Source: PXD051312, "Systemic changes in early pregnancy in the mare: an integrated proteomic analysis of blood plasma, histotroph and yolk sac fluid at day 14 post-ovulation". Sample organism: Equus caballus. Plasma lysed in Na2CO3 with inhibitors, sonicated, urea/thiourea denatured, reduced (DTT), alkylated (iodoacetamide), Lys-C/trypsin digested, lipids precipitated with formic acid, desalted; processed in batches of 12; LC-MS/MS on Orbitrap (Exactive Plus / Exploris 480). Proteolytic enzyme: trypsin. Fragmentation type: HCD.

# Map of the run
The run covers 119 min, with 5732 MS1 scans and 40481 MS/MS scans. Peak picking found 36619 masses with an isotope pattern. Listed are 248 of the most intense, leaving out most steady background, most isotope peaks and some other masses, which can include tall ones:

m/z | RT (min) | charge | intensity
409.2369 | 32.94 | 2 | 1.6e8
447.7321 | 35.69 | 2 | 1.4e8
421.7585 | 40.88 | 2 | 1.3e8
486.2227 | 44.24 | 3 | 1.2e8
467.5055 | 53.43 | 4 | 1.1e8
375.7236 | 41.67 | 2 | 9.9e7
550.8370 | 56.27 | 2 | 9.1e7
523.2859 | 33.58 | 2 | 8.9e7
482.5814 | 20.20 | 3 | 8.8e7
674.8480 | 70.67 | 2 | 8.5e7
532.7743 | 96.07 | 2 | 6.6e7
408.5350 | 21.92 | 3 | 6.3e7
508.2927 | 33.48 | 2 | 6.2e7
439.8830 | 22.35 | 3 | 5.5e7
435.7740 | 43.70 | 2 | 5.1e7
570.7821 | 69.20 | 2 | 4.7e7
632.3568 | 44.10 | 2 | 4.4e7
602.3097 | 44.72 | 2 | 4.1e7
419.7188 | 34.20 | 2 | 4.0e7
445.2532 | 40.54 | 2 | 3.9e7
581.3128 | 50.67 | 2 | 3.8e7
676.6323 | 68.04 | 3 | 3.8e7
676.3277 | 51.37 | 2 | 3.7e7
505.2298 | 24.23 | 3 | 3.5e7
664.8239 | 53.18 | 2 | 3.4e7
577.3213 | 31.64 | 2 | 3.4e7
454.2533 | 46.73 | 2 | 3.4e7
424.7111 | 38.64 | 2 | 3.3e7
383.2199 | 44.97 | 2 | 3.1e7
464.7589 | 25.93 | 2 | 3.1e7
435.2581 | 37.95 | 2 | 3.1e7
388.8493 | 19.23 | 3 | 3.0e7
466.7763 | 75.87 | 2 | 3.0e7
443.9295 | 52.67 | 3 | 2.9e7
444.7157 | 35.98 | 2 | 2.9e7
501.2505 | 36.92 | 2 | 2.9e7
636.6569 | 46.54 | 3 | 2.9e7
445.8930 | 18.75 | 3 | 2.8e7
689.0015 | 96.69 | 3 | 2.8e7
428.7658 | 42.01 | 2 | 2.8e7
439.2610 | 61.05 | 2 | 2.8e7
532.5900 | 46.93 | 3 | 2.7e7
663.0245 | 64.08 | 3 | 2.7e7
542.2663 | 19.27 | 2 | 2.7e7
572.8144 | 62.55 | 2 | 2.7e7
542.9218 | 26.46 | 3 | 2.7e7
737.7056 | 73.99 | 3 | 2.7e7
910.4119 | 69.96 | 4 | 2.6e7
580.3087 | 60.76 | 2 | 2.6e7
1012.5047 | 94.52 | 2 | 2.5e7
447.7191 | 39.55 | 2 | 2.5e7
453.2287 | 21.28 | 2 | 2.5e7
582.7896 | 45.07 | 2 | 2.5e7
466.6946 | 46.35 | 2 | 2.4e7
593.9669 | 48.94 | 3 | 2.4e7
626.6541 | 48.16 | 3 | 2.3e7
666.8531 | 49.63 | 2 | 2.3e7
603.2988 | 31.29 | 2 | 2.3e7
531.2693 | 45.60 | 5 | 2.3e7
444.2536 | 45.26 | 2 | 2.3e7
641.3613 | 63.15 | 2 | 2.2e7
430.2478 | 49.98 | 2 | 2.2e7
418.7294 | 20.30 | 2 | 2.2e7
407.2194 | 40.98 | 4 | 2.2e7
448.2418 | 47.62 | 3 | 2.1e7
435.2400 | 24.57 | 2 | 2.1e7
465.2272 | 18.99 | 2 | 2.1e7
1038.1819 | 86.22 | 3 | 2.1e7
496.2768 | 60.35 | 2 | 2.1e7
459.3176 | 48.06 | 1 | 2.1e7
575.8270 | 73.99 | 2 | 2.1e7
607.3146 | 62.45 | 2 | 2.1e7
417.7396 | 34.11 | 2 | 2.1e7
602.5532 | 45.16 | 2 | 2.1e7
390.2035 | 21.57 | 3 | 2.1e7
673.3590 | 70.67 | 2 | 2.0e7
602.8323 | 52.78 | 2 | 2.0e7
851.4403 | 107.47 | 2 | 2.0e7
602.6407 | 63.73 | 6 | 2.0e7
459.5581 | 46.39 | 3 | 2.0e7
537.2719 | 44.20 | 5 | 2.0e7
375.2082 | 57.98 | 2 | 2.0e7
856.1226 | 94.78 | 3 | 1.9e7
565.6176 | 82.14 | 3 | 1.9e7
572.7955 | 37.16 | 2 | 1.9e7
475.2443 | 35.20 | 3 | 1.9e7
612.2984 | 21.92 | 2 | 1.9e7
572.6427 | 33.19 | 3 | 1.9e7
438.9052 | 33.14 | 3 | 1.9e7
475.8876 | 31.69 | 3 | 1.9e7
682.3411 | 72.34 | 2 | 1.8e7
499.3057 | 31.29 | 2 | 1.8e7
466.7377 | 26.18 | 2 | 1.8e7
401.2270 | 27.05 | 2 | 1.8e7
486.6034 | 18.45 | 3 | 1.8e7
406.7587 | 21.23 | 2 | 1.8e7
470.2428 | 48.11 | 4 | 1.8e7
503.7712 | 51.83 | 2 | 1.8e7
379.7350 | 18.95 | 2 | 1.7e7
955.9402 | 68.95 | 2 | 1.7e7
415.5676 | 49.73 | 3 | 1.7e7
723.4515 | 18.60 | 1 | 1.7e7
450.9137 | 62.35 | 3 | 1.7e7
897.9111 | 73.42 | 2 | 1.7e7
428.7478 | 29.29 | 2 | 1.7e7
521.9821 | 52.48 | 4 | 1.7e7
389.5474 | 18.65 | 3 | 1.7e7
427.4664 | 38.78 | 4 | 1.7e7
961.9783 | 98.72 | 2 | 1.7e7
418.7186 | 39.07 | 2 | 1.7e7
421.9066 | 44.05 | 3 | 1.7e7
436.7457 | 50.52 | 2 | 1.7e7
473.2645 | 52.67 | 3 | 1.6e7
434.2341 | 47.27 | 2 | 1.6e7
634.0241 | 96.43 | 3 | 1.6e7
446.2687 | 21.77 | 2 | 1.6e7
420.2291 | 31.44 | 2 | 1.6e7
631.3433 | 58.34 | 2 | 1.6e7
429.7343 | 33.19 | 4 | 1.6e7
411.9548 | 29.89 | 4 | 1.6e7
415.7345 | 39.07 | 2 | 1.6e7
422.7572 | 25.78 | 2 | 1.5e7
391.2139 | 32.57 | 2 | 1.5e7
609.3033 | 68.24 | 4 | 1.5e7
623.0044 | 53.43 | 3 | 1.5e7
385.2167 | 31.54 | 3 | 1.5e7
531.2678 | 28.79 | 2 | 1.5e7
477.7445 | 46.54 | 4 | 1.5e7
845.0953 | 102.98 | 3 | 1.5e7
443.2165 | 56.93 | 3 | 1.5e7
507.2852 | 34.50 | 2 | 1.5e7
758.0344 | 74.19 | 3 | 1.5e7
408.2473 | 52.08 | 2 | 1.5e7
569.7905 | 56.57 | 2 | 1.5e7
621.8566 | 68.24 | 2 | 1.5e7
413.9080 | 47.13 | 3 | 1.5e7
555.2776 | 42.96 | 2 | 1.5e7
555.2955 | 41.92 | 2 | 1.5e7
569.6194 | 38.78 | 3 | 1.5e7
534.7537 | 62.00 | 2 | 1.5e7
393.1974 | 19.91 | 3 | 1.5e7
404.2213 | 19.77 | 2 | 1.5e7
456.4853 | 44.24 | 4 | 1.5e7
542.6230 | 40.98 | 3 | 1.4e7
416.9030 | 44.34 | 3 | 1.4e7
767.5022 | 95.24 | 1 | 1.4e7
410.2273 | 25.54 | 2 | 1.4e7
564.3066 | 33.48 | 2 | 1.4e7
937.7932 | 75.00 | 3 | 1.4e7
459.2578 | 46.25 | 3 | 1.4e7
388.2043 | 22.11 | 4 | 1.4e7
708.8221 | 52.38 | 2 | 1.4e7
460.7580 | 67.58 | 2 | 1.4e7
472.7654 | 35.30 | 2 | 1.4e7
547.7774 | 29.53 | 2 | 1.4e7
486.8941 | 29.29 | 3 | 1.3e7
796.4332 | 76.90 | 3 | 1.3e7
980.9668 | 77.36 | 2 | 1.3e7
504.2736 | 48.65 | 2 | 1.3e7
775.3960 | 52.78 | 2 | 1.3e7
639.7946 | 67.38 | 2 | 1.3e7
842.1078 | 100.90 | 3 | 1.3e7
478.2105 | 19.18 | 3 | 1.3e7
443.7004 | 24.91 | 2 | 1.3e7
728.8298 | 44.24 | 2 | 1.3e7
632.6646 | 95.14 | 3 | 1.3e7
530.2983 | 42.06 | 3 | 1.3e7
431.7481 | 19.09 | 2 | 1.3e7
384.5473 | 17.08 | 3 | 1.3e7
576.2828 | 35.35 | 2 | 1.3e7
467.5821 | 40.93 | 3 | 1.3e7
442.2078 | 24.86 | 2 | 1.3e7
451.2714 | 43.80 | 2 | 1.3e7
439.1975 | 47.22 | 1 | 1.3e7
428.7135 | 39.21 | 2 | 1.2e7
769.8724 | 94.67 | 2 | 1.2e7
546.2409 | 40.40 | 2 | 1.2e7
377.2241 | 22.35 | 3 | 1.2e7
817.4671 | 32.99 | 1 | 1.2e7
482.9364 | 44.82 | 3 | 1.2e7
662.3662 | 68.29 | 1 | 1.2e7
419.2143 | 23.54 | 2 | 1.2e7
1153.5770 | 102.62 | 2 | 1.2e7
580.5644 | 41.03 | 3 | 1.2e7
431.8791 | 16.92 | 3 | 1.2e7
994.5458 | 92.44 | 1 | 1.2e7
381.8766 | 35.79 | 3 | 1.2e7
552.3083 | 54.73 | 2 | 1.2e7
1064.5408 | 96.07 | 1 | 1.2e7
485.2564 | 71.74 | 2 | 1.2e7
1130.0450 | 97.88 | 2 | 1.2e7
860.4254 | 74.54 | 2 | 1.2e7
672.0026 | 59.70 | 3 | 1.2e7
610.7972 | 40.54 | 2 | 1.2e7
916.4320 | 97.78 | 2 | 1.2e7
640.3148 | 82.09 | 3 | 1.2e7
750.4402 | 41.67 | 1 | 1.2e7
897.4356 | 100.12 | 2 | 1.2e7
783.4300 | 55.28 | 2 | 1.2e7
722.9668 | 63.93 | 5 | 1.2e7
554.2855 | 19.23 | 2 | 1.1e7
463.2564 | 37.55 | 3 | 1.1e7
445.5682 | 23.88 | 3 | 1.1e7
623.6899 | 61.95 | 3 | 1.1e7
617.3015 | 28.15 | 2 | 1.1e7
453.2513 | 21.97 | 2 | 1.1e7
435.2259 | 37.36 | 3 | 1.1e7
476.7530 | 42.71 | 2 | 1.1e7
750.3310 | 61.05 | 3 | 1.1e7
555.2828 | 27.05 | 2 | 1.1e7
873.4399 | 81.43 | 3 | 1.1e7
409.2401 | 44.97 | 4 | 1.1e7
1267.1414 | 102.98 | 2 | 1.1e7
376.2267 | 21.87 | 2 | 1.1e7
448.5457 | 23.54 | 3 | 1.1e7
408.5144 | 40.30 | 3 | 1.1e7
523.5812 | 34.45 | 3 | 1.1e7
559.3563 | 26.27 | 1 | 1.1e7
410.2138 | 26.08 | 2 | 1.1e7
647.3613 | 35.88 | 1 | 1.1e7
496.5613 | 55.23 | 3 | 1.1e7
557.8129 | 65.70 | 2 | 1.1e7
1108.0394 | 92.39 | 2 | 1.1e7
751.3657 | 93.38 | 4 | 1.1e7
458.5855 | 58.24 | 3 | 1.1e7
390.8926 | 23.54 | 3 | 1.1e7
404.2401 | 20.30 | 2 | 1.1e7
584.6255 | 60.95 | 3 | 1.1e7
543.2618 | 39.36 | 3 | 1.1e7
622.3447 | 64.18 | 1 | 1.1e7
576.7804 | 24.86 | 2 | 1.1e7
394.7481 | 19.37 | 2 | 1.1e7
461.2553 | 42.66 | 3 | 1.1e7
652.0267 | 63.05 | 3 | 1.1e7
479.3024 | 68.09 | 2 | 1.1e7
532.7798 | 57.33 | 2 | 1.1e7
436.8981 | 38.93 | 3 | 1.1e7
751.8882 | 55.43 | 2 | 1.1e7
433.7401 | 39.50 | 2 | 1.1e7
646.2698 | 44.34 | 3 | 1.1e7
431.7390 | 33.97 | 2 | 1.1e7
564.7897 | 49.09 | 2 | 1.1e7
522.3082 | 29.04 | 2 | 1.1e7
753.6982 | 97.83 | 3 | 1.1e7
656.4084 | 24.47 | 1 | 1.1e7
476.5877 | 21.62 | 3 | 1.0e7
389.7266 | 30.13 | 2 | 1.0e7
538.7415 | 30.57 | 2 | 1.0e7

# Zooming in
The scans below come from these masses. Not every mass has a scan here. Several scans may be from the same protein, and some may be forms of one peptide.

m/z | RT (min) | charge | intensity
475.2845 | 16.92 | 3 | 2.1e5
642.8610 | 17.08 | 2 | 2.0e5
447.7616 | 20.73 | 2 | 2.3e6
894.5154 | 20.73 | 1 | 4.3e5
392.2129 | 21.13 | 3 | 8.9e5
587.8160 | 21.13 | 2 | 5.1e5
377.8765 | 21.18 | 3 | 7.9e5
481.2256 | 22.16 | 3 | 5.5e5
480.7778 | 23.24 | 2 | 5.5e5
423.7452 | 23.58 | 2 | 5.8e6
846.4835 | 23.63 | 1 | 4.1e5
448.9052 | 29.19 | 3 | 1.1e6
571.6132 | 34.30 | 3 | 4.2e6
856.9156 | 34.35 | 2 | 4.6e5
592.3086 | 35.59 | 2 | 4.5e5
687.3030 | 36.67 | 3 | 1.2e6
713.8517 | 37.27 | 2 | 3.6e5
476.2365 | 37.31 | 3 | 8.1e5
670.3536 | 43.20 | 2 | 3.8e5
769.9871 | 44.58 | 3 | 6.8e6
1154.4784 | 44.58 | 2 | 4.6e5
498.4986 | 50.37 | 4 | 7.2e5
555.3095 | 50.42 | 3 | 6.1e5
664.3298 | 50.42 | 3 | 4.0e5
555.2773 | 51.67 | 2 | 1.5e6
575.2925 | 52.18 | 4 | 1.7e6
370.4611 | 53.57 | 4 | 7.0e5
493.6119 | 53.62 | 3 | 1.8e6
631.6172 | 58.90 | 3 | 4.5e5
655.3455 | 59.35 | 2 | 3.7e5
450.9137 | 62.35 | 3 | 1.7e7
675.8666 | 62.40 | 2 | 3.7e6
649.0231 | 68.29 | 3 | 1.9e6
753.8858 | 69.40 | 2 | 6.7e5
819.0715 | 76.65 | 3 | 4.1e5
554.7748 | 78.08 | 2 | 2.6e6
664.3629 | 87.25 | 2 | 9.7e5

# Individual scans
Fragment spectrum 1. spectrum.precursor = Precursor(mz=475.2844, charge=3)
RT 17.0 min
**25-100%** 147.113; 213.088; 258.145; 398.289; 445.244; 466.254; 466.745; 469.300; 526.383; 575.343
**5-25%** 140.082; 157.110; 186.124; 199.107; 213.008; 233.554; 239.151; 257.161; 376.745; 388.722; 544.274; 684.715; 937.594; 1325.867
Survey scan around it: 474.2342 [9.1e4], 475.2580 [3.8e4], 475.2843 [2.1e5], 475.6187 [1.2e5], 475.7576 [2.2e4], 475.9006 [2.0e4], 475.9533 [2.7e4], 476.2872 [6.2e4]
Ion assignments: 147.113 y1 | 398.289 b3 | 526.383 b4 | 376.745 b6²⁺ | 937.594 b8 | 469.300 b8²⁺ | 575.343 b10²⁺ | 257.161 y2-H2O | 258.145 y2-NH3 | 186.124 internal-GK | 213.088 internal-PD
Proposed peptide: RIKKPEGKPDQK - high, 95%
From: Matrin-3 (MATR3, A0A3Q2H0Y6)

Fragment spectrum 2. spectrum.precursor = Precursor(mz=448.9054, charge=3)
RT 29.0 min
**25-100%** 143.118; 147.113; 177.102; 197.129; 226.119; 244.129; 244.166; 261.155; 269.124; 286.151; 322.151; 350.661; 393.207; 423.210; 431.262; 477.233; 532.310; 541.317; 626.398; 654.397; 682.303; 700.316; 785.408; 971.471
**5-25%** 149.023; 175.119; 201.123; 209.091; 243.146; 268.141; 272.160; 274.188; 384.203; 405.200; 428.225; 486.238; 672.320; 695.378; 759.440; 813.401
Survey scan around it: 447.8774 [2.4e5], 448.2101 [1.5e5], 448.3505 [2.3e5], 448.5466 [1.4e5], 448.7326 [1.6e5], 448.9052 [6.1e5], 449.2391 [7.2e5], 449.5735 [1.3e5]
Ion assignments: 147.113 y1 | 261.155 y2 | 431.262 y4 | 532.310 y5 | 759.440 y8 | 286.151 b2 | 423.210 b3 | 322.151 b5²⁺ | 700.316 b6 | 350.661 b6²⁺ | 813.401 b7 | 971.471 b9 | 486.238 b9²⁺ | 243.146 y2-H2O | 244.129 y2-NH3 | 268.141 b2-H2O | 269.124 b2-NH3 | 405.200 b3-H2O | 682.303 b6-H2O | 477.233 b9-H2O²⁺ | 672.320 a6 | 785.408 a7 | 272.160 internal-GLT
Proposed peptide: ERHYGGLTGLNK - very high, 99%
From: Phosphoglycerate mutase (PGAM1, F7DQS6)

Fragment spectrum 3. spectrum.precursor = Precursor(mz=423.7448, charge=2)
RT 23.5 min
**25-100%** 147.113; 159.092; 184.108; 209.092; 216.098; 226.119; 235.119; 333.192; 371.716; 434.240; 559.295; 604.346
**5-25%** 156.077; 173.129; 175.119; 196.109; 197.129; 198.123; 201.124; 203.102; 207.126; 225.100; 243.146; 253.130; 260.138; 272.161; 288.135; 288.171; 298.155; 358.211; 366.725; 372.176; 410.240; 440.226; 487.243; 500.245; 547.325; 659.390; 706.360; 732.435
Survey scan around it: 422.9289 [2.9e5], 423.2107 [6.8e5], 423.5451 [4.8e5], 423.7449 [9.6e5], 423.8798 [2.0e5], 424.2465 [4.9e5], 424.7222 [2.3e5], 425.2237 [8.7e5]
Ion assignments: 147.113 y1 | 333.192 y2 | 434.240 y3 | 547.325 y4 | 604.346 y5 | 732.435 y6 | 366.725 y6²⁺ | 243.146 b2 | 207.126 b4²⁺ | 358.211 y6-NH3²⁺ | 226.119 b2-NH3 | 198.123 b4-H2O²⁺ | 260.138 internal-TW-CO | 272.161 internal-GIT | 288.135 internal-TW | 159.092 imm(W)
Proposed peptide: NKGITWK - very high, 99%
From: Cytochrome c (CYCS, P00004)

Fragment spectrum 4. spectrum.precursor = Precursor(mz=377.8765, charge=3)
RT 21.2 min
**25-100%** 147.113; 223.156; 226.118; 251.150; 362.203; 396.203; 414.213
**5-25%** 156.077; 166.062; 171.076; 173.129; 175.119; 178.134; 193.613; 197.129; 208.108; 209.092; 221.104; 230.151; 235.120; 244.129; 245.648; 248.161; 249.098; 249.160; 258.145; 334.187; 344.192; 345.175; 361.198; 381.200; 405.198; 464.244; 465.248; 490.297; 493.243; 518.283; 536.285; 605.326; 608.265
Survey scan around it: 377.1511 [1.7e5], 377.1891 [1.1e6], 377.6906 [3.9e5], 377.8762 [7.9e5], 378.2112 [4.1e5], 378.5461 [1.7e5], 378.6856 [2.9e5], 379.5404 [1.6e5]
Ion assignments: 147.113 y1 | 248.161 y2 | 362.203 y3 | 490.297 y4 | 605.326 y5 | 251.150 b2 | 414.213 b3 | 230.151 y2-H2O | 344.192 y3-H2O | 345.175 y3-NH3 | 396.203 b3-H2O | 223.156 a2 | 244.129 internal-DK
Proposed peptide: HLYIDKNTK - very high, 99%
From: Mitochondrial succinyl-CoA ligase (GDP-forming) subunit alpha-like protein (K9K3M7)

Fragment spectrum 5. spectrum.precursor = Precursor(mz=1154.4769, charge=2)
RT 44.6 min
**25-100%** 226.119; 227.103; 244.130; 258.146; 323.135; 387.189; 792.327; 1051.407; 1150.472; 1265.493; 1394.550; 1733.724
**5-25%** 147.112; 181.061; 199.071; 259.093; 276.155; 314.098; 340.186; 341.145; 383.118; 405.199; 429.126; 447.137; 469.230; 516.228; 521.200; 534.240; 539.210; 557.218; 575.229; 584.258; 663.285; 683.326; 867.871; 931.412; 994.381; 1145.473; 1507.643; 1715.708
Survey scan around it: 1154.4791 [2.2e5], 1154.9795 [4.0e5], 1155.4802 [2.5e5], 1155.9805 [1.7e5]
Ion assignments: 147.112 y1 | 276.155 y2 | 405.199 y3 | 534.240 y4 | 663.285 y5 | 792.327 y6 | 994.381 y8 | 1051.407 y9 | 1150.472 y10 | 1265.493 y11 | 1394.550 y12 | 1507.643 y13 | 1733.724 y15 | 931.412 y16²⁺ | 447.137 b4 | 575.229 b5 | 258.146 y2-H2O | 387.189 y3-H2O | 516.228 y4-H2O | 1715.708 y15-H2O | 199.071 b2-H2O | 314.098 b3-H2O | 429.126 b4-H2O | 557.218 b5-H2O | 1145.473 p-H2O²⁺ | 227.103 internal-PE | 244.130 internal-DK | 259.093 internal-EE | 340.186 internal-PEI | 469.230 internal-PEIE | 584.258 internal-PEIED | 683.326 internal-PEIEDV
Proposed peptide: ESDDKPEIEDVGSDEEEEEK - very high, 99%
From: Heat shock protein HSP 90-alpha (HSP90AA1, Q9GKX7)

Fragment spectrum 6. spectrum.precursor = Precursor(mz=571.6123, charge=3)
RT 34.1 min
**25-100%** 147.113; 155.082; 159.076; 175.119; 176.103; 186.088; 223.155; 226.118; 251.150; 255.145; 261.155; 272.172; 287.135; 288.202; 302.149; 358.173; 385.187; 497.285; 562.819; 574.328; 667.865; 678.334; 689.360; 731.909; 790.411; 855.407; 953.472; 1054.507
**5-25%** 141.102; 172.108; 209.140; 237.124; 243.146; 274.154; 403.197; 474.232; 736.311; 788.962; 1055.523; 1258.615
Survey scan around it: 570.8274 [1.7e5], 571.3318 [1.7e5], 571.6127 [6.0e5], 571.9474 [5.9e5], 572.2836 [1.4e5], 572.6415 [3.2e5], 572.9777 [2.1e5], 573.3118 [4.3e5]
Ion assignments: 147.113 y1 | 261.155 y2 | 574.328 y5 | 689.360 y6 | 790.411 y7 | 953.472 y8 | 1054.507 y9 | 1258.615 y11 | 678.334 y12²⁺ | 159.076 b2 | 287.135 b3 | 358.173 b4 | 243.146 y2-H2O | 226.118 internal-APG | 302.149 internal-PGF | 403.197 internal-PGFT
Proposed peptide: TGQAPGFTYTDANKNK - very high, 99%
From: Cytochrome c (CYCS, P00004)

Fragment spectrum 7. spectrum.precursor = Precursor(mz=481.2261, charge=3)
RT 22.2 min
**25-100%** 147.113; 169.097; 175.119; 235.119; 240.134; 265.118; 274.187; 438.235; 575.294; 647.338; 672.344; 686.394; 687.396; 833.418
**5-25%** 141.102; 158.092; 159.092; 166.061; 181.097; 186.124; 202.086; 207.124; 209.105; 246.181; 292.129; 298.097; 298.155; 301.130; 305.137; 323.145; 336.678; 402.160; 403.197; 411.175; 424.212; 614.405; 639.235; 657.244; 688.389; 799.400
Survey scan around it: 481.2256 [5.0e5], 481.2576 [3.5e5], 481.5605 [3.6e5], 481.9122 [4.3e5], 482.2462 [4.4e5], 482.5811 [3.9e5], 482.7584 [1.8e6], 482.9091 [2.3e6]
Ion assignments: 147.113 y1 | 438.235 y3 | 575.294 y4 | 672.344 y5 | 336.678 y5²⁺ | 323.145 b3 | 657.244 b6 | 305.137 b3-H2O | 639.235 b6-H2O | 158.092 a2
Proposed peptide: NAHC[+57.0215]SSLPHYQK - very high, 99%
From: Matrin-3 (MATR3, A0A3Q2H0Y6)

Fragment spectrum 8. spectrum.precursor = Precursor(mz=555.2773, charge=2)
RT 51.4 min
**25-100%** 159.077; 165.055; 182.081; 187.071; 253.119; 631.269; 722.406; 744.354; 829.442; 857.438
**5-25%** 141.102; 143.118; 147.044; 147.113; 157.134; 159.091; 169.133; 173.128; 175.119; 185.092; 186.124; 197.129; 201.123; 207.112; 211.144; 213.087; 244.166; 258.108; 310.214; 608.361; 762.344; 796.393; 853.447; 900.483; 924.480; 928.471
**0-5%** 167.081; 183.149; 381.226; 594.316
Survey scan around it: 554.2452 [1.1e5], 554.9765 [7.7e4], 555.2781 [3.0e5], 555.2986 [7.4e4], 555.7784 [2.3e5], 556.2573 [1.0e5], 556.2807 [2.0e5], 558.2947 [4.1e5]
Ion assignments: 182.081 y1 | 253.119 y2 | 594.316 y5 | 631.269 b5 | 744.354 b6 | 857.438 b7 | 928.471 b8 | 213.087 b2-H2O | 829.442 a7 | 900.483 a8
Proposed peptide: TEREDLIAY - very high, 99%
From: Cytochrome c (CYCS, P00004)

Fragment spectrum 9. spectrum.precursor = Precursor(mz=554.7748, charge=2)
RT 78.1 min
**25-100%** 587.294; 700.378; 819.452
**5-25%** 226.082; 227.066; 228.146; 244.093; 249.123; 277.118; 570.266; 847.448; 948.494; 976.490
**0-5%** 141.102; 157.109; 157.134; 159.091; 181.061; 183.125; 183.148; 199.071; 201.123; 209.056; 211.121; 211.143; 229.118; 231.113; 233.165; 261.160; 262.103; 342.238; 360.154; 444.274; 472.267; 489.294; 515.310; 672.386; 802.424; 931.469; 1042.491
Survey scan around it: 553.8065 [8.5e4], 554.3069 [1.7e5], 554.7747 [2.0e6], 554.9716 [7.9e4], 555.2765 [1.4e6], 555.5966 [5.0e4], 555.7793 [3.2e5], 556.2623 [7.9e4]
Ion assignments: 262.103 y2 | 228.146 b2 | 472.267 b4 | 587.294 b5 | 700.378 b6 | 847.448 b7 | 976.490 b8 | 244.093 y2-H2O | 211.121 b2-NH3 | 570.266 b5-NH3 | 444.274 a4 | 672.386 a6 | 819.452 a7 | 948.494 a8 | 201.123 internal-DL-CO | 229.118 internal-DL | 233.165 internal-LF-CO | 249.123 internal-FE-CO | 261.160 internal-LF | 277.118 internal-FE | 360.154 internal-PFD
Proposed peptide: RAPFDLFEN - very high, 99%
From: Heat shock protein HSP 90-alpha (HSP90AA1, Q9GKX7) (or a close relative)

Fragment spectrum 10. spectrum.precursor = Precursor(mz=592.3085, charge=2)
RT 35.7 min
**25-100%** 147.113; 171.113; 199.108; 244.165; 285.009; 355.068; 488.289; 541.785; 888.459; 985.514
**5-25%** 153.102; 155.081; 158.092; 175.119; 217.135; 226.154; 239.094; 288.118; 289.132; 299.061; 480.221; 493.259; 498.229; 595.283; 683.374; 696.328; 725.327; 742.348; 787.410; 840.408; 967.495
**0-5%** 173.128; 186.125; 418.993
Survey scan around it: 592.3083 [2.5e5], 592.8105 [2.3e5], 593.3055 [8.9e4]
Ion assignments: 147.113 y1 | 244.165 y2 | 488.289 y4 | 787.410 y7 | 888.459 y8 | 985.514 y9 | 493.259 y9²⁺ | 541.785 y10²⁺ | 199.108 b2 | 696.328 b7 | 226.154 y2-H2O | 967.495 y9-H2O | 171.113 a2 | 498.229 internal-PTGNQ | 595.283 internal-PPTGNQ
Proposed peptide: TPPTGNQPFPK - very high, 99%
From: Clathrin heavy chain (CLTC, A0A3Q2GYQ4)

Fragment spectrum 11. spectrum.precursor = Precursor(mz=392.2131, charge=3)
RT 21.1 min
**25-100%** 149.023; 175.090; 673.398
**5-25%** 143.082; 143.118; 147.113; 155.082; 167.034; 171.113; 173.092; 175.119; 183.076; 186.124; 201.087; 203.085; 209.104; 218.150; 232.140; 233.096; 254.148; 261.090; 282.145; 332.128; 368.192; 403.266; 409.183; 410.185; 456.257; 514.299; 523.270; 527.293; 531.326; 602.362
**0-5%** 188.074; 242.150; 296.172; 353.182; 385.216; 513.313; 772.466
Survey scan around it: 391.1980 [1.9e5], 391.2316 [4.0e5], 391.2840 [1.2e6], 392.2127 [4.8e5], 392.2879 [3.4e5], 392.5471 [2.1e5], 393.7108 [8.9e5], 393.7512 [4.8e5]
Ion assignments: 147.113 y1 | 218.150 y2 | 403.266 y4 | 531.326 y5 | 602.362 y6 | 673.398 y7 | 772.466 y8 | 203.085 b2 | 332.128 b3 | 514.299 y5-NH3 | 175.090 a2 | 242.150 internal-AVA
Proposed peptide: AMEAVAAQGKAK - very high, 99%
From: Phosphoglycerate mutase (PGAM1, F7DQS6)

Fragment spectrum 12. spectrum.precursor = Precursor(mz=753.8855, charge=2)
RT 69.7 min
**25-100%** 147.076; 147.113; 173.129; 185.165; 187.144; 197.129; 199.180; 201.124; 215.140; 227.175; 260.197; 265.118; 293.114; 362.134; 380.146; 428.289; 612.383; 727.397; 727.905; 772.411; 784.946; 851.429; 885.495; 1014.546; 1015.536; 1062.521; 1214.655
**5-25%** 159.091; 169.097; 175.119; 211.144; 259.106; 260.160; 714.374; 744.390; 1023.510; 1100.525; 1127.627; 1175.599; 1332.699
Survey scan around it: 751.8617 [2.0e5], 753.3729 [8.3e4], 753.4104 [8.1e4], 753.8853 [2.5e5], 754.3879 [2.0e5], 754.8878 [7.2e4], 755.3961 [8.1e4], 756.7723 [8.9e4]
Ion assignments: 147.076 y1 | 260.160 y2 | 612.383 y5 | 772.411 y6 | 885.495 y7 | 1014.546 y8 | 1127.627 y9 | 1214.655 y10 | 293.114 b2 | 380.146 b3 | 362.134 b3-H2O | 265.118 a2 | 173.129 internal-SL-CO | 197.129 internal-PV | 201.124 internal-SL
Proposed peptide: YESLELC[+57.0215]RPVLQ - very high, 99%
From: Clathrin heavy chain (CLTC, A0A3Q2GYQ4)

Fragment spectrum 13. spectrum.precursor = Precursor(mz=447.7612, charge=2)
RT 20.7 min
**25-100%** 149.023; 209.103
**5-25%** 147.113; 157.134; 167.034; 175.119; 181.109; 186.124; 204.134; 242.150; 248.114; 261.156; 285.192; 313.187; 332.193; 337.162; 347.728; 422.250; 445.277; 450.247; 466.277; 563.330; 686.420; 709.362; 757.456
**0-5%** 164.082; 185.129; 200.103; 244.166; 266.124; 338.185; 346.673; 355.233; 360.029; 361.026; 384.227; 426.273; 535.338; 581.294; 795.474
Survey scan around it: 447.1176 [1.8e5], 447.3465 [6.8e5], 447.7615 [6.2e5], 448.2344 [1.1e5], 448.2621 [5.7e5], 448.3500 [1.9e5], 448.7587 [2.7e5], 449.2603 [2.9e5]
Ion assignments: 147.113 y1 | 445.277 y4 | 686.420 y7 | 757.456 y8 | 209.103 b2 | 266.124 b3 | 337.162 b4 | 450.247 b5 | 248.114 b3-H2O | 181.109 a2 | 422.250 a5 | 200.103 internal-AGA | 242.150 internal-GAL | 313.187 internal-AGAL
Proposed peptide: HAGALANLK - very high, 99%
From: Uncharacterized protein (F6XTF5)

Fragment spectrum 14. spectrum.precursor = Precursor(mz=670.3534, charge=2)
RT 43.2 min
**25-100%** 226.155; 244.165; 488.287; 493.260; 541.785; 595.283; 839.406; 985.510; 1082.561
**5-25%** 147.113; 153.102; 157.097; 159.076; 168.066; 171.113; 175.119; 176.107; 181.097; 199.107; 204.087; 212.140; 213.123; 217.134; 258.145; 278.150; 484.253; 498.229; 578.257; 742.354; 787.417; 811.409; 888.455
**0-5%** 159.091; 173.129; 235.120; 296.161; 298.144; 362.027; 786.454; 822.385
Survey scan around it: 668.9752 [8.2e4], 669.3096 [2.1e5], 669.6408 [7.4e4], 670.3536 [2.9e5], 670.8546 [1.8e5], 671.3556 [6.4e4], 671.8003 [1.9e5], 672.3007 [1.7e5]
Compared with scan 10, the neutral mass is about 156.09 Da heavier. Recurring here: scan 10's y1, y2, y4, y7, y8, y9, y9²⁺ and y10²⁺.
Ion assignments: 147.113 y1 | 244.165 y2 | 488.287 y4 | 787.417 y7 | 888.455 y8 | 985.510 y9 | 493.260 y9²⁺ | 1082.561 y10 | 541.785 y10²⁺ | 157.097 b2 | 258.145 b3 | 226.155 y2-H2O | 484.253 y9-H2O²⁺ | 159.076 internal-GT | 171.113 internal-TP-CO | 181.097 internal-TP-H2O | 199.107 internal-TP | 278.150 internal-TPP-H2O | 296.161 internal-TPP | 498.229 internal-PTGNQ | 595.283 internal-PPTGNQ
Proposed peptide: VGTPPTGNQPFPK - very high, 99%
From: Clathrin heavy chain (CLTC, A0A3Q2GYQ4)

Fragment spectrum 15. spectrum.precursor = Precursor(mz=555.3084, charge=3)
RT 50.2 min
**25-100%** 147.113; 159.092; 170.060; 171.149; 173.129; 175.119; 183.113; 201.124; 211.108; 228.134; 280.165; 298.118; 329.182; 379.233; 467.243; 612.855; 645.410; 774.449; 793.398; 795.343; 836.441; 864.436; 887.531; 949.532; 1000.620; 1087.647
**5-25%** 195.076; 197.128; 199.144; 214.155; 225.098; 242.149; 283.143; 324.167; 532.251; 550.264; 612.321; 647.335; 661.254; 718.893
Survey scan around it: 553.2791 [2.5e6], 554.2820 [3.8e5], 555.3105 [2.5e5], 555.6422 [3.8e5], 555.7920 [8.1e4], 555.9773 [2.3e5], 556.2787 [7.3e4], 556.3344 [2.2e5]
Ion assignments: 147.113 y1 | 645.410 y5 | 774.449 y6 | 887.531 y7 | 1000.620 y8 | 1087.647 y9 | 612.855 y10²⁺ | 718.893 y12²⁺ | 228.134 b2 | 211.108 b2-NH3 | 550.264 internal-PDHSI
Proposed peptide: INPDHSIIETLRQK - very high, 99%
From: Heat shock protein HSP 90-alpha (HSP90AA1, Q9GKX7)

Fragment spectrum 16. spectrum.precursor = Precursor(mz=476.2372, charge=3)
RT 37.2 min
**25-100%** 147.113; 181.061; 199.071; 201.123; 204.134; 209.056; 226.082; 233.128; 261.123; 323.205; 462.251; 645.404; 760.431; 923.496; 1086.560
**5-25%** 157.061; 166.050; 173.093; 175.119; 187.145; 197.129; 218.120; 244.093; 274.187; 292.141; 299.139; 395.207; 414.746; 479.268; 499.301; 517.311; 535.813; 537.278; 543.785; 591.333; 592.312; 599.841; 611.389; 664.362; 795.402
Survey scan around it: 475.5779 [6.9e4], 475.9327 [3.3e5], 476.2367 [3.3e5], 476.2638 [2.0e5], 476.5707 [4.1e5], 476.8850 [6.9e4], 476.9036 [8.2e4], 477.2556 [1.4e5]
Ion assignments: 147.113 y1 | 204.134 y2 | 645.404 y6 | 323.205 y6²⁺ | 760.431 y7 | 923.496 y8 | 462.251 y8²⁺ | 1086.560 y9 | 543.785 y9²⁺ | 592.312 y10²⁺ | 395.207 y10³⁺ | 244.093 b2 | 226.082 b2-H2O | 233.128 internal-PY-CO | 261.123 internal-PY
Proposed peptide: ENPYYDSRVVGK - very high, 99%
From: Clathrin heavy chain (CLTC, A0A3Q2GYQ4)

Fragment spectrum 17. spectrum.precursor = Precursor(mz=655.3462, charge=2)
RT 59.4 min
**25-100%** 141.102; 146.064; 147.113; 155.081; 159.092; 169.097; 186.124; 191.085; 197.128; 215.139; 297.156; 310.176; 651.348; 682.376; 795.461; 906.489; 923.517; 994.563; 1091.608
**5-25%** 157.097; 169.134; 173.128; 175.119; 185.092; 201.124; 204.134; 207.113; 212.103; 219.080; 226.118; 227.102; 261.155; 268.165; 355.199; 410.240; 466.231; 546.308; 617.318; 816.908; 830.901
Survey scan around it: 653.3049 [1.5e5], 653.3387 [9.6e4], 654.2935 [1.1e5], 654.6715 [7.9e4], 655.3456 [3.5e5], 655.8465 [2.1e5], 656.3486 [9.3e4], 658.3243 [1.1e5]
Ion assignments: 147.113 y1 | 310.176 y2 | 682.376 y6 | 795.461 y7 | 923.517 y8 | 994.563 y9 | 1091.608 y10 | 546.308 y10²⁺ | 219.080 b2 | 906.489 y8-NH3 | 191.085 a2 | 141.102 internal-PA-CO | 157.097 internal-SP-CO | 169.097 internal-PA | 185.092 internal-SP | 197.128 internal-TI-H2O | 215.139 internal-TI | 297.156 internal-PAQ | 410.240 internal-PAQL
Proposed peptide: MSPAQLGTTIYK - very high, 99%
From: Mitochondrial succinyl-CoA ligase (GDP-forming) subunit alpha-like protein (K9K3M7)

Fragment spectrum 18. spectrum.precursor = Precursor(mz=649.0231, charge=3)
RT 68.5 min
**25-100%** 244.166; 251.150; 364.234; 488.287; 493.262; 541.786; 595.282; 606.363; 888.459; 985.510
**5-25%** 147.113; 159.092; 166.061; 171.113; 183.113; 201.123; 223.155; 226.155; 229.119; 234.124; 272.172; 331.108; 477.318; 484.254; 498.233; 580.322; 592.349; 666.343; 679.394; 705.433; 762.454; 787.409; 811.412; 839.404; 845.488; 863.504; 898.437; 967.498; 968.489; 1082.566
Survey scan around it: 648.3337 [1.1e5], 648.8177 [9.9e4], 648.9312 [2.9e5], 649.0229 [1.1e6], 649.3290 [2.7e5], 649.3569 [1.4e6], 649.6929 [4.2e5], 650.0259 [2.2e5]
Compared with scan 14, the neutral mass is about 605.36 Da heavier. The peaks in common include scan 14's y2, y4, y7, y8, y9, y9²⁺, y10 and y10²⁺. Shifted by that mass: scan 14's b2 to 762.454 (b7 here), b3 to 863.504 (b8 here).
Ion assignments: 147.113 y1 | 244.166 y2 | 488.287 y4 | 787.409 y7 | 888.459 y8 | 985.510 y9 | 493.262 y9²⁺ | 1082.566 y10 | 541.786 y10²⁺ | 251.150 b2 | 364.234 b3 | 477.318 b4 | 606.363 b5 | 705.433 b6 | 762.454 b7 | 863.504 b8 | 226.155 y2-H2O | 967.498 y9-H2O | 968.489 y9-NH3 | 484.254 y9-H2O²⁺ | 845.488 b8-H2O | 223.155 a2 | 201.123 internal-EV-CO | 229.119 internal-EV | 498.233 internal-PTGNQ | 595.282 internal-PPTGNQ
Proposed peptide: LHIIEVGTPPTGNQPFPK - very high, 99%
From: Clathrin heavy chain (CLTC, A0A3Q2GYQ4)

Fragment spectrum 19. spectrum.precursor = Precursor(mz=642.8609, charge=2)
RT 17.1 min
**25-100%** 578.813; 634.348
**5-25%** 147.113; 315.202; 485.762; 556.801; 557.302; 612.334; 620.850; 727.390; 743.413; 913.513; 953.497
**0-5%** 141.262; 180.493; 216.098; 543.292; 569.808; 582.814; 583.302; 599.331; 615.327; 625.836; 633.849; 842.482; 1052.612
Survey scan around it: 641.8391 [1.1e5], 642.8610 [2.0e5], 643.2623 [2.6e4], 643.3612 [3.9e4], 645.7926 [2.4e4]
Ion assignments: 147.113 y1 | 315.202 y3 | 743.413 y7 | 842.482 y8 | 913.513 y9 | 216.098 b2 | 727.390 b7 | 485.762 b9²⁺ | 569.808 b11²⁺ | 953.497 b9-NH3 | 633.849 p-H2O²⁺ | 634.348 p-NH3²⁺
Proposed peptide: TNRAVANSRPAK - very high, 99%
From: Vinculin (VCL, A0A9L0RX02)

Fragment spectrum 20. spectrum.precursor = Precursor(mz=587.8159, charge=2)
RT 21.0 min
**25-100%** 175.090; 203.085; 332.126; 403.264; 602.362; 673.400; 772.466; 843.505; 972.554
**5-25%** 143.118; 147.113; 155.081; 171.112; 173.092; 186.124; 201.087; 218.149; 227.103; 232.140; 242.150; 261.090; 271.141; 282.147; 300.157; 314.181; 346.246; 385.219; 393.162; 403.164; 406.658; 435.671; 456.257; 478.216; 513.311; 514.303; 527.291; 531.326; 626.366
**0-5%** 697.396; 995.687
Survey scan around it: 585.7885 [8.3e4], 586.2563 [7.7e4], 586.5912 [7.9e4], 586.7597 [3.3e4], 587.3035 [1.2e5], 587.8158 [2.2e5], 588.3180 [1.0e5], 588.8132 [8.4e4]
The same neutral mass as scan 11, in a different charge state and at about the same time. The peaks in common include that scan's b3, y1, y2, y4, y5, y6, y7 and y8.
Ion assignments: 147.113 y1 | 218.149 y2 | 346.246 y3 | 403.264 y4 | 531.326 y5 | 602.362 y6 | 673.400 y7 | 772.466 y8 | 843.505 y9 | 972.554 y10 | 203.085 b2 | 332.126 b3 | 403.164 b4 | 514.303 y5-NH3 | 175.090 a2 | 143.118 internal-AV-CO | 171.112 internal-AV | 173.092 internal-EA-CO | 186.124 internal-GK | 201.087 internal-EA | 242.150 internal-AVA | 261.090 internal-ME | 271.141 internal-AAQ | 282.147 internal-EAV-H2O | 300.157 internal-EAV | 314.181 internal-QGK | 385.219 internal-AQGK
Proposed peptide: AMEAVAAQGKAK - very high, 99%
From: Phosphoglycerate mutase (PGAM1, F7DQS6)

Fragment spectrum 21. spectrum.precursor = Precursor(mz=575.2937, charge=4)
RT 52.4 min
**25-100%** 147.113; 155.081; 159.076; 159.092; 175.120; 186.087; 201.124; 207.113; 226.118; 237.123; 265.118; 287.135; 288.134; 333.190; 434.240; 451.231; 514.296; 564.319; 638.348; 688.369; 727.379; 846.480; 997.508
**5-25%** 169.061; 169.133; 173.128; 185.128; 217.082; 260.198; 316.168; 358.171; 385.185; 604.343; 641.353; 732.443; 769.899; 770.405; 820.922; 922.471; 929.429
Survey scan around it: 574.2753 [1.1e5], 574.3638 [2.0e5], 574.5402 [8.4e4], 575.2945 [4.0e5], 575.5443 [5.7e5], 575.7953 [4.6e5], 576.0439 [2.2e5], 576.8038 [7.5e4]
Compared with scan 6, this peptide measures about 585.33 Da heavier. Shared peaks include scan 6's b2, b3, b4 and y1. Shifted by that mass: scan 6's y2 to 846.480 (y7 here).
Ion assignments: 147.113 y1 | 333.190 y2 | 434.240 y3 | 604.343 y5 | 732.443 y6 | 846.480 y7 | 688.369 y12²⁺ | 769.899 y13²⁺ | 922.471 y16²⁺ | 159.076 b2 | 287.135 b3 | 358.171 b4 | 316.168 y2-NH3 | 997.508 y18-H2O²⁺ | 226.118 internal-APG | 159.092 imm(W) | 770.405 y13²⁺ M+1
Proposed peptide: TGQAPGFTYTDANKNKGITWK - very high, 99%
From: Cytochrome c (CYCS, P00004)

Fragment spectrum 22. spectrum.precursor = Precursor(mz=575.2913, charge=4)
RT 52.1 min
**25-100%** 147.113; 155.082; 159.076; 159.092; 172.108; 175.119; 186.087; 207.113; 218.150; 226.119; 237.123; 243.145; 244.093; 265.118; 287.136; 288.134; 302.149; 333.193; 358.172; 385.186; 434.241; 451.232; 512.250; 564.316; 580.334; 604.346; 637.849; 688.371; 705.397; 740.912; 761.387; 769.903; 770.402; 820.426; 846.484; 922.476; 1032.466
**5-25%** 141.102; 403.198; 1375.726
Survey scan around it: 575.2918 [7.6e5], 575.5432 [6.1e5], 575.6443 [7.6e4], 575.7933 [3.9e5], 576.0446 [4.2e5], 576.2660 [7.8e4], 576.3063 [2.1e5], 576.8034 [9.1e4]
Same precursor as scan 21 and at about the same time. Recurring here: scan 21's y1, y2, y3, y5, y7, y12²⁺, y13²⁺ and y16²⁺.
Ion assignments: 147.113 y1 | 333.193 y2 | 434.241 y3 | 604.346 y5 | 846.484 y7 | 580.334 y10²⁺ | 637.849 y11²⁺ | 1375.726 y12 | 688.371 y12²⁺ | 769.903 y13²⁺ | 820.426 y14²⁺ | 922.476 y16²⁺ | 159.076 b2 | 287.136 b3 | 358.172 b4 | 512.250 b6 | 761.387 y13-NH3²⁺ | 155.082 internal-PG | 186.087 internal-GQ | 226.119 internal-APG | 237.123 internal-TY-CO | 243.145 internal-NK | 265.118 internal-TY | 288.134 internal-TW | 302.149 internal-PGF | 403.198 internal-PGFT | 159.092 imm(W) | 770.402 y13²⁺ M+1
Proposed peptide: TGQAPGFTYTDANKNKGITWK - very high, 99%
From: Cytochrome c (CYCS, P00004)

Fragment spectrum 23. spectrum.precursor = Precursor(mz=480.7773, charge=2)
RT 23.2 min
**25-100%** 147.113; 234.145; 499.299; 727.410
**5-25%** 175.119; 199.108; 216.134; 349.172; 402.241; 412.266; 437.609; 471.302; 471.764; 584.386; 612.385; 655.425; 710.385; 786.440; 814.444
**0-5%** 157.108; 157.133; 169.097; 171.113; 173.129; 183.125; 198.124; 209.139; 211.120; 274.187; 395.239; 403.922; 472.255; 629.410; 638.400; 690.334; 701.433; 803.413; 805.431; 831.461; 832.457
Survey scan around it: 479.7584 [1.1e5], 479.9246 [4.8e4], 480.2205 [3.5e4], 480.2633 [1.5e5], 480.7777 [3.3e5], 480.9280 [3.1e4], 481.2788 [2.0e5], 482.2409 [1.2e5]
Ion assignments: 147.113 y1 | 234.145 y2 | 349.172 y3 | 412.266 b4 | 499.299 b5 | 612.385 b6 | 727.410 b7 | 814.444 b8 | 216.134 y2-H2O | 786.440 y8-H2O | 211.120 b2-NH3 | 395.239 b4-NH3 | 198.124 b4-NH3²⁺ | 710.385 b7-NH3 | 471.302 a5 | 584.386 a6
Proposed peptide: RALASIDSK - very high, 99%
From: Vinculin (VCL, A0A9L0RX02)

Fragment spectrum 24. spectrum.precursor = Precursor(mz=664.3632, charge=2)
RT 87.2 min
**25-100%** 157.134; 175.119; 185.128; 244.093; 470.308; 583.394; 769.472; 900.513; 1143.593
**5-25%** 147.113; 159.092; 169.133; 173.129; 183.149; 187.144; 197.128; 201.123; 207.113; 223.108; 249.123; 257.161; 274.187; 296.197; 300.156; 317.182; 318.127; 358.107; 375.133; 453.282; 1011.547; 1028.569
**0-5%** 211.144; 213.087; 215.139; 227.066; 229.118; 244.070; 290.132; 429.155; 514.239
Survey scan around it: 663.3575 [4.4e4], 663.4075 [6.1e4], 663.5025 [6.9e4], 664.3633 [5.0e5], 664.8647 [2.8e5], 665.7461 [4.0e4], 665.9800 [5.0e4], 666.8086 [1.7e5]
Ion assignments: 175.119 y1 | 274.187 y2 | 470.308 y4 | 583.394 y5 | 769.472 y6 | 900.513 y7 | 1028.569 y8 | 1143.593 y9 | 185.128 b2 | 300.156 b3 | 257.161 y2-NH3 | 453.282 y4-NH3 | 1011.547 y8-NH3 | 157.134 a2 | 169.133 internal-PV-CO | 183.149 internal-LP-CO | 197.128 internal-PV | 201.123 internal-ID-CO | 211.144 internal-LP | 229.118 internal-ID | 244.093 internal-DQ | 290.132 internal-MW-CO | 296.197 internal-PVV | 318.127 internal-MW | 375.133 internal-DQM | 159.092 imm(W)
Proposed peptide: AIDQMWLPVVR - very high, 99%
From: Phosphoglycerate mutase (PGAM1, F7DQS6)

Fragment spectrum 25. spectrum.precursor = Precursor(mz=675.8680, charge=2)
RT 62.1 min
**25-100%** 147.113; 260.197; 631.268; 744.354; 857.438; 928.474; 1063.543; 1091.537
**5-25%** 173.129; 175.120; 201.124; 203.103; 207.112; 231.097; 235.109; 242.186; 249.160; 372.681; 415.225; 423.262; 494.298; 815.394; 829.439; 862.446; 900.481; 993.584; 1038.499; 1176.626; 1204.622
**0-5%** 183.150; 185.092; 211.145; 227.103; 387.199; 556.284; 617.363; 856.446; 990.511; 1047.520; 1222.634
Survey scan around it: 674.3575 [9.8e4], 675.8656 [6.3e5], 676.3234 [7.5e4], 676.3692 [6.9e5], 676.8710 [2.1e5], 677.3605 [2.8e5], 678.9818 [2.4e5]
Compared with scan 8, the neutral mass is about 241.18 Da heavier. The peaks in common include that scan's b5, b6, b7 and b8. Moved by the same mass: that scan's y1 to 423.262 (y3 here), y2 to 494.298 (y4 here).
Ion assignments: 147.113 y1 | 260.197 y2 | 423.262 y3 | 494.298 y4 | 231.097 b2 | 387.199 b3 | 631.268 b5 | 744.354 b6 | 372.681 b6²⁺ | 857.438 b7 | 928.474 b8 | 1091.537 b9 | 1204.622 b10 | 242.186 y2-H2O | 203.103 a2 | 829.439 a7 | 900.481 a8 | 1063.543 a9 | 1176.626 a10 | 207.112 internal-AY-CO | 235.109 internal-AY
Proposed peptide: TEREDLIAYLK - very high, 99%
From: Cytochrome c (CYCS, P00004)

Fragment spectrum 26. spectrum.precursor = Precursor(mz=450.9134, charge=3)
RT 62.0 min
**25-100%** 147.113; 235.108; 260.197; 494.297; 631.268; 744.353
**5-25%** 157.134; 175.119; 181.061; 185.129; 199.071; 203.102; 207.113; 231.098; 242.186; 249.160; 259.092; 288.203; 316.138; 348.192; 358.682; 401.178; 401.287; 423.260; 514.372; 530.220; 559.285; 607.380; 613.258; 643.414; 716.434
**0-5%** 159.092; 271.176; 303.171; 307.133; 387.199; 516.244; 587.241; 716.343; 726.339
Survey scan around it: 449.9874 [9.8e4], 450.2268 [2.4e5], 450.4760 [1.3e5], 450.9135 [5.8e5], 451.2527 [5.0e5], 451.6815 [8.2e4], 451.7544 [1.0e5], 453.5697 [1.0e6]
The same neutral mass as scan 25, in a different charge state and at about the same time. Shared peaks include scan 25's b2, b3, b5, b6, y1, y2, y3 and y4.
Ion assignments: 147.113 y1 | 260.197 y2 | 423.260 y3 | 494.297 y4 | 607.380 y5 | 231.098 b2 | 387.199 b3 | 516.244 b4 | 631.268 b5 | 316.138 b5²⁺ | 744.353 b6 | 242.186 y2-H2O | 613.258 b5-H2O | 307.133 b5-H2O²⁺ | 726.339 b6-H2O | 203.102 a2 | 157.134 internal-IA-CO | 185.129 internal-IA | 207.113 internal-AY-CO | 235.108 internal-AY | 348.192 internal-IAY | 401.178 internal-RED | 530.220 internal-ERED
Proposed peptide: TEREDLIAYLK - very high, 99%
From: Cytochrome c (CYCS, P00004)

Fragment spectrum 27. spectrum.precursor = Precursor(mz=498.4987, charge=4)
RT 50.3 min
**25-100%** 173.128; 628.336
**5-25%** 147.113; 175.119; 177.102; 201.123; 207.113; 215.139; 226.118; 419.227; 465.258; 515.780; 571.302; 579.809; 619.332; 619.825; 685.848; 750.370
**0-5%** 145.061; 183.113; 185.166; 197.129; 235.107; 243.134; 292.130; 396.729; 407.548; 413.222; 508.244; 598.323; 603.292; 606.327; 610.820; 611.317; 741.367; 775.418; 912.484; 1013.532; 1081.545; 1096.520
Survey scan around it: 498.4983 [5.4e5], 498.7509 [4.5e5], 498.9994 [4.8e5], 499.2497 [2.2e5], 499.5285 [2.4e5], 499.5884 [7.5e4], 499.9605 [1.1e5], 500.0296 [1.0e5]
Ion assignments: 175.119 y1 | 396.729 y6²⁺ | 465.258 y7²⁺ | 515.780 y8²⁺ | 579.809 y9²⁺ | 628.336 y10²⁺ | 419.227 y10³⁺ | 685.848 y11²⁺ | 750.370 y12²⁺ | 145.061 b2 | 292.130 b3 | 775.418 y6-NH3 | 912.484 y7-NH3 | 1013.532 y8-NH3 | 571.302 y9-NH3²⁺ | 619.332 y10-H2O²⁺ | 619.825 y10-NH3²⁺ | 741.367 y12-H2O²⁺ | 173.128 internal-SL-CO | 183.113 internal-SL-H2O | 201.123 internal-SL | 207.113 internal-FS-CO | 215.139 internal-LE-CO | 226.118 internal-PQ | 235.107 internal-FS | 243.134 internal-LE
Proposed peptide: SGFSLEDPQTHANRIYR - very high, 99%
From: Heat shock protein HSP 90-alpha (HSP90AA1, Q9GKX7)

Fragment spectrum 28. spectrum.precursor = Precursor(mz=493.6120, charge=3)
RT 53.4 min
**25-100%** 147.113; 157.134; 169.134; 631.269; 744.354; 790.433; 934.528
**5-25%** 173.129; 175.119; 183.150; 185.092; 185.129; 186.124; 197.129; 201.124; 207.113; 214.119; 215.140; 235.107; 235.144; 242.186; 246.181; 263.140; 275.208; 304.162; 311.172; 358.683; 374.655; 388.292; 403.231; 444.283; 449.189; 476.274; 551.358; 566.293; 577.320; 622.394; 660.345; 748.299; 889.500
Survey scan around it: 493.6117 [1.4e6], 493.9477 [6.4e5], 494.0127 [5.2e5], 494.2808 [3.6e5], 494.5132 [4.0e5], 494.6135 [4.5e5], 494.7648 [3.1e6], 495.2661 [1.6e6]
Against scan 25, this peptide measures about 128.09 Da heavier. Shared peaks include scan 25's b5, b6 and y1. Moved by the same mass: that scan's y2 to 388.292 (y3 here), y3 to 551.358 (y4 here), y4 to 622.394 (y5 here).
Ion assignments: 147.113 y1 | 275.208 y2 | 388.292 y3 | 551.358 y4 | 622.394 y5 | 631.269 b5 | 744.354 b6
Proposed peptide: TEREDLIAYLKK - very high, 99%
From: Cytochrome c (CYCS, P00004)

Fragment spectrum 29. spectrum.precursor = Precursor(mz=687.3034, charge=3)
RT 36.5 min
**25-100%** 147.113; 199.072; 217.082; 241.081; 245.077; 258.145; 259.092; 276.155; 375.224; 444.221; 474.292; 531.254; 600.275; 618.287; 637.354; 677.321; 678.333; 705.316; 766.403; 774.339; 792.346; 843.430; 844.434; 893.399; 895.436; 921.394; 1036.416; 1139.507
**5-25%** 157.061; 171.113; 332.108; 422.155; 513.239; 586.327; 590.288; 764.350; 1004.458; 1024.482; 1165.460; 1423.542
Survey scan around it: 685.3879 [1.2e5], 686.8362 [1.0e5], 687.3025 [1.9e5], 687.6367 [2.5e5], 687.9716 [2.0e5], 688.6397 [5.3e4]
Ion assignments: 147.113 y1 | 276.155 y2 | 375.224 y3 | 474.292 y4 | 637.354 y5 | 766.403 y6 | 895.436 y7 | 1024.482 y8 | 1139.507 y9 | 444.221 b4 | 531.254 b5 | 618.287 b6 | 705.316 b7 | 792.346 b8 | 921.394 b9 | 1036.416 b10 | 1165.460 b11 | 1423.542 b13 | 258.145 y2-H2O | 513.239 b5-H2O | 600.275 b6-H2O | 774.339 b8-H2O | 590.288 a6 | 677.321 a7 | 764.350 a8 | 893.399 a9 | 199.072 internal-SE-H2O | 217.082 internal-SE | 241.081 internal-EE-H2O | 245.077 internal-ED | 259.092 internal-EE | 332.108 internal-SED | 422.155 internal-EEY
Proposed peptide: RTADSSSSEDEEEYVVEK - very high, 99%
From: Chromobox protein-like protein 5-like protein (K9K3S7)

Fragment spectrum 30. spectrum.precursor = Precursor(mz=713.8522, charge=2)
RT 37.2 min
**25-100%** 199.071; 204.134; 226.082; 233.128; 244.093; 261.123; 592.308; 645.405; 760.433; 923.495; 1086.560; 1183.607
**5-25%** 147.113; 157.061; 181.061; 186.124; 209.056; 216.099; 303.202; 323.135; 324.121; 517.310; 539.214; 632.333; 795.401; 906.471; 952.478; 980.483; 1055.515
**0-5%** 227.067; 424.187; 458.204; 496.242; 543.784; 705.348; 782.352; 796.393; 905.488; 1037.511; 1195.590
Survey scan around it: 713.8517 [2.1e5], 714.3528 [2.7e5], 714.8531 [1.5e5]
Same neutral mass as scan 16, at another charge and at about the same time. Recurring here: that scan's y1, y2, y6, y7, y8, y9, y9²⁺ and y10²⁺.
Ion assignments: 147.113 y1 | 204.134 y2 | 303.202 y3 | 645.405 y6 | 760.433 y7 | 923.495 y8 | 1086.560 y9 | 543.784 y9²⁺ | 1183.607 y10 | 592.308 y10²⁺ | 244.093 b2 | 186.124 y2-H2O | 905.488 y8-H2O | 906.471 y8-NH3 | 226.082 b2-H2O | 227.067 b2-NH3 | 323.135 b3-H2O | 324.121 b3-NH3 | 216.099 a2 | 233.128 internal-PY-CO | 261.123 internal-PY | 424.187 internal-PYY | 539.214 internal-PYYD | 782.352 internal-PYYDSR
Proposed peptide: ENPYYDSRVVGK - very high, 99%
From: Clathrin heavy chain (CLTC, A0A3Q2GYQ4)

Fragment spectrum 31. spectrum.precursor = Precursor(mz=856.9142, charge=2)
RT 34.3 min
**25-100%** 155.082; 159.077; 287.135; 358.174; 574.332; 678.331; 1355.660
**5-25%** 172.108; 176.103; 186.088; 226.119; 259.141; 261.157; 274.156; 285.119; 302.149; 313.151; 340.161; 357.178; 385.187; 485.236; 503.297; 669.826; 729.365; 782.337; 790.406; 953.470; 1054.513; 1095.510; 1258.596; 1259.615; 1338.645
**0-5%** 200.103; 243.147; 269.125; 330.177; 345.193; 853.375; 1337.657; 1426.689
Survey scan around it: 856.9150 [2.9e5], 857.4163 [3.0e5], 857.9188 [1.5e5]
Same neutral mass as scan 6, at another charge and at about the same time. The peaks in common include scan 6's b4, y2, y5, y7, y8, y9, y11 and y12²⁺.
Ion assignments: 261.157 y2 | 503.297 y4 | 574.332 y5 | 790.406 y7 | 953.470 y8 | 1054.513 y9 | 1258.596 y11 | 1355.660 y12 | 678.331 y12²⁺ | 1426.689 y13 | 159.077 b2 | 287.135 b3 | 358.174 b4 | 243.147 y2-H2O | 1337.657 y12-H2O | 1338.645 y12-NH3 | 669.826 y12-NH3²⁺ | 269.125 b3-H2O | 340.161 b4-H2O | 259.141 a3 | 330.177 a4 | 155.082 internal-PG | 172.108 internal-QA-CO | 186.088 internal-GQ | 200.103 internal-QA | 226.119 internal-APG | 302.149 internal-PGF
Proposed peptide: TGQAPGFTYTDANKNK - very high, 99%
From: Cytochrome c (CYCS, P00004)

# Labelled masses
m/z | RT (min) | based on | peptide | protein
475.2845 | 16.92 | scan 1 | RIKKPEGKPDQK | MATR3
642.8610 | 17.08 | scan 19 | TNRAVANSRPAK | VCL
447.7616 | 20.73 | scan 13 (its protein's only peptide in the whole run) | HAGALANLK | Uncharacterized protein (F6XTF5) (rests on one peptide)
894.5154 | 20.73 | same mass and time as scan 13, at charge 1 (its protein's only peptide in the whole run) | HAGALANLK | Uncharacterized protein (F6XTF5) (rests on one peptide)
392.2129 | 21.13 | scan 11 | AMEAVAAQGKAK | PGAM1
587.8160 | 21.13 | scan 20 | AMEAVAAQGKAK | PGAM1
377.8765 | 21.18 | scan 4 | HLYIDKNTK | Mitochondrial succinyl-CoA ligase (GDP-forming) subunit alpha-like protein (K9K3M7)
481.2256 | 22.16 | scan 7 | NAHC[+57.0215]SSLPHYQK | MATR3
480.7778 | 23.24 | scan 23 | RALASIDSK | VCL
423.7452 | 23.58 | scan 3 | NKGITWK | CYCS
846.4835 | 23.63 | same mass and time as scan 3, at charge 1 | NKGITWK | CYCS
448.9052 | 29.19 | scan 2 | ERHYGGLTGLNK | PGAM1
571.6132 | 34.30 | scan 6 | TGQAPGFTYTDANKNK | CYCS
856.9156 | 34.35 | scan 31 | TGQAPGFTYTDANKNK | CYCS
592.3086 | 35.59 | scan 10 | TPPTGNQPFPK | CLTC
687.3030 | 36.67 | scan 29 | RTADSSSSEDEEEYVVEK | Chromobox protein-like protein 5-like protein (K9K3S7)
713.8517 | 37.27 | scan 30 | ENPYYDSRVVGK | CLTC
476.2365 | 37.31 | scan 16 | ENPYYDSRVVGK | CLTC
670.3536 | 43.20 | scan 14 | VGTPPTGNQPFPK | CLTC
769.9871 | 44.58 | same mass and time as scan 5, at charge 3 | ESDDKPEIEDVGSDEEEEEK | HSP90AA1
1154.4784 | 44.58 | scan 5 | ESDDKPEIEDVGSDEEEEEK | HSP90AA1
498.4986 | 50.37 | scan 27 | SGFSLEDPQTHANRIYR | HSP90AA1
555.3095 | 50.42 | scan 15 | INPDHSIIETLRQK | HSP90AA1
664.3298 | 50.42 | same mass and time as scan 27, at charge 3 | SGFSLEDPQTHANRIYR | HSP90AA1
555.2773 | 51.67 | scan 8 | TEREDLIAY | CYCS
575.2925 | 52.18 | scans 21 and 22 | TGQAPGFTYTDANKNKGITWK | CYCS
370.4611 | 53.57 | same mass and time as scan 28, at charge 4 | TEREDLIAYLKK | CYCS
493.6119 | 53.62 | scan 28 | TEREDLIAYLKK | CYCS
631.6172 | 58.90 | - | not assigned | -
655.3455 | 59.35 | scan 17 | MSPAQLGTTIYK | Mitochondrial succinyl-CoA ligase (GDP-forming) subunit alpha-like protein (K9K3M7)
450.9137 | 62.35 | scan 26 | TEREDLIAYLK | CYCS
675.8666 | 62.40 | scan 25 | TEREDLIAYLK | CYCS
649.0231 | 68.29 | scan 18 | LHIIEVGTPPTGNQPFPK | CLTC
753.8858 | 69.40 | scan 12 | YESLELC[+57.0215]RPVLQ | CLTC
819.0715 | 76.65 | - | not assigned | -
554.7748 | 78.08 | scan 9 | RAPFDLFEN | HSP90AA1 (or a close relative)
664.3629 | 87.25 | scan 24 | AIDQMWLPVVR | PGAM1

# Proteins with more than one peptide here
- Scans 1 and 7: 2 peptides of Matrin-3 (MATR3, A0A3Q2H0Y6). These scans cover residues 476-487 and 820-831 of its 849 residues.
- Scans 2, 11, 20 and 24: 3 peptides of Phosphoglycerate mutase (PGAM1, F7DQS6). These scans cover residues 61-71, 77-88 and 230-241 of its 242 residues.
- Scans 3, 6, 8, 21, 22, 25, 26, 28 and 31: 6 peptides of Cytochrome c (CYCS, P00004). These scans cover residues 41-61 and 90-101 of its 105 residues.
- Scans 4 and 17: 2 peptides of Mitochondrial succinyl-CoA ligase (GDP-forming) subunit alpha-like protein (K9K3M7). These scans cover residues 9-17 and 287-298 of its 306 residues.
- Scans 5, 9, 15 and 27: 4 peptides of Heat shock protein HSP 90-alpha (HSP90AA1, Q9GKX7). These scans cover residues 251-270, 347-355, 637-650 and 675-691 of its 733 residues. 1 of the peptides could also come from a close relative.
- Scans 10, 12, 14, 16, 18 and 30: 5 peptides of Clathrin heavy chain (CLTC, A0A3Q2GYQ4). These scans cover residues 228-245, 430-441 and 896-907 of its 1681 residues.
- Scans 19 and 23: 2 peptides of Vinculin (VCL, A0A9L0RX02). These scans cover residues 486-494 and 695-706 of its 1352 residues.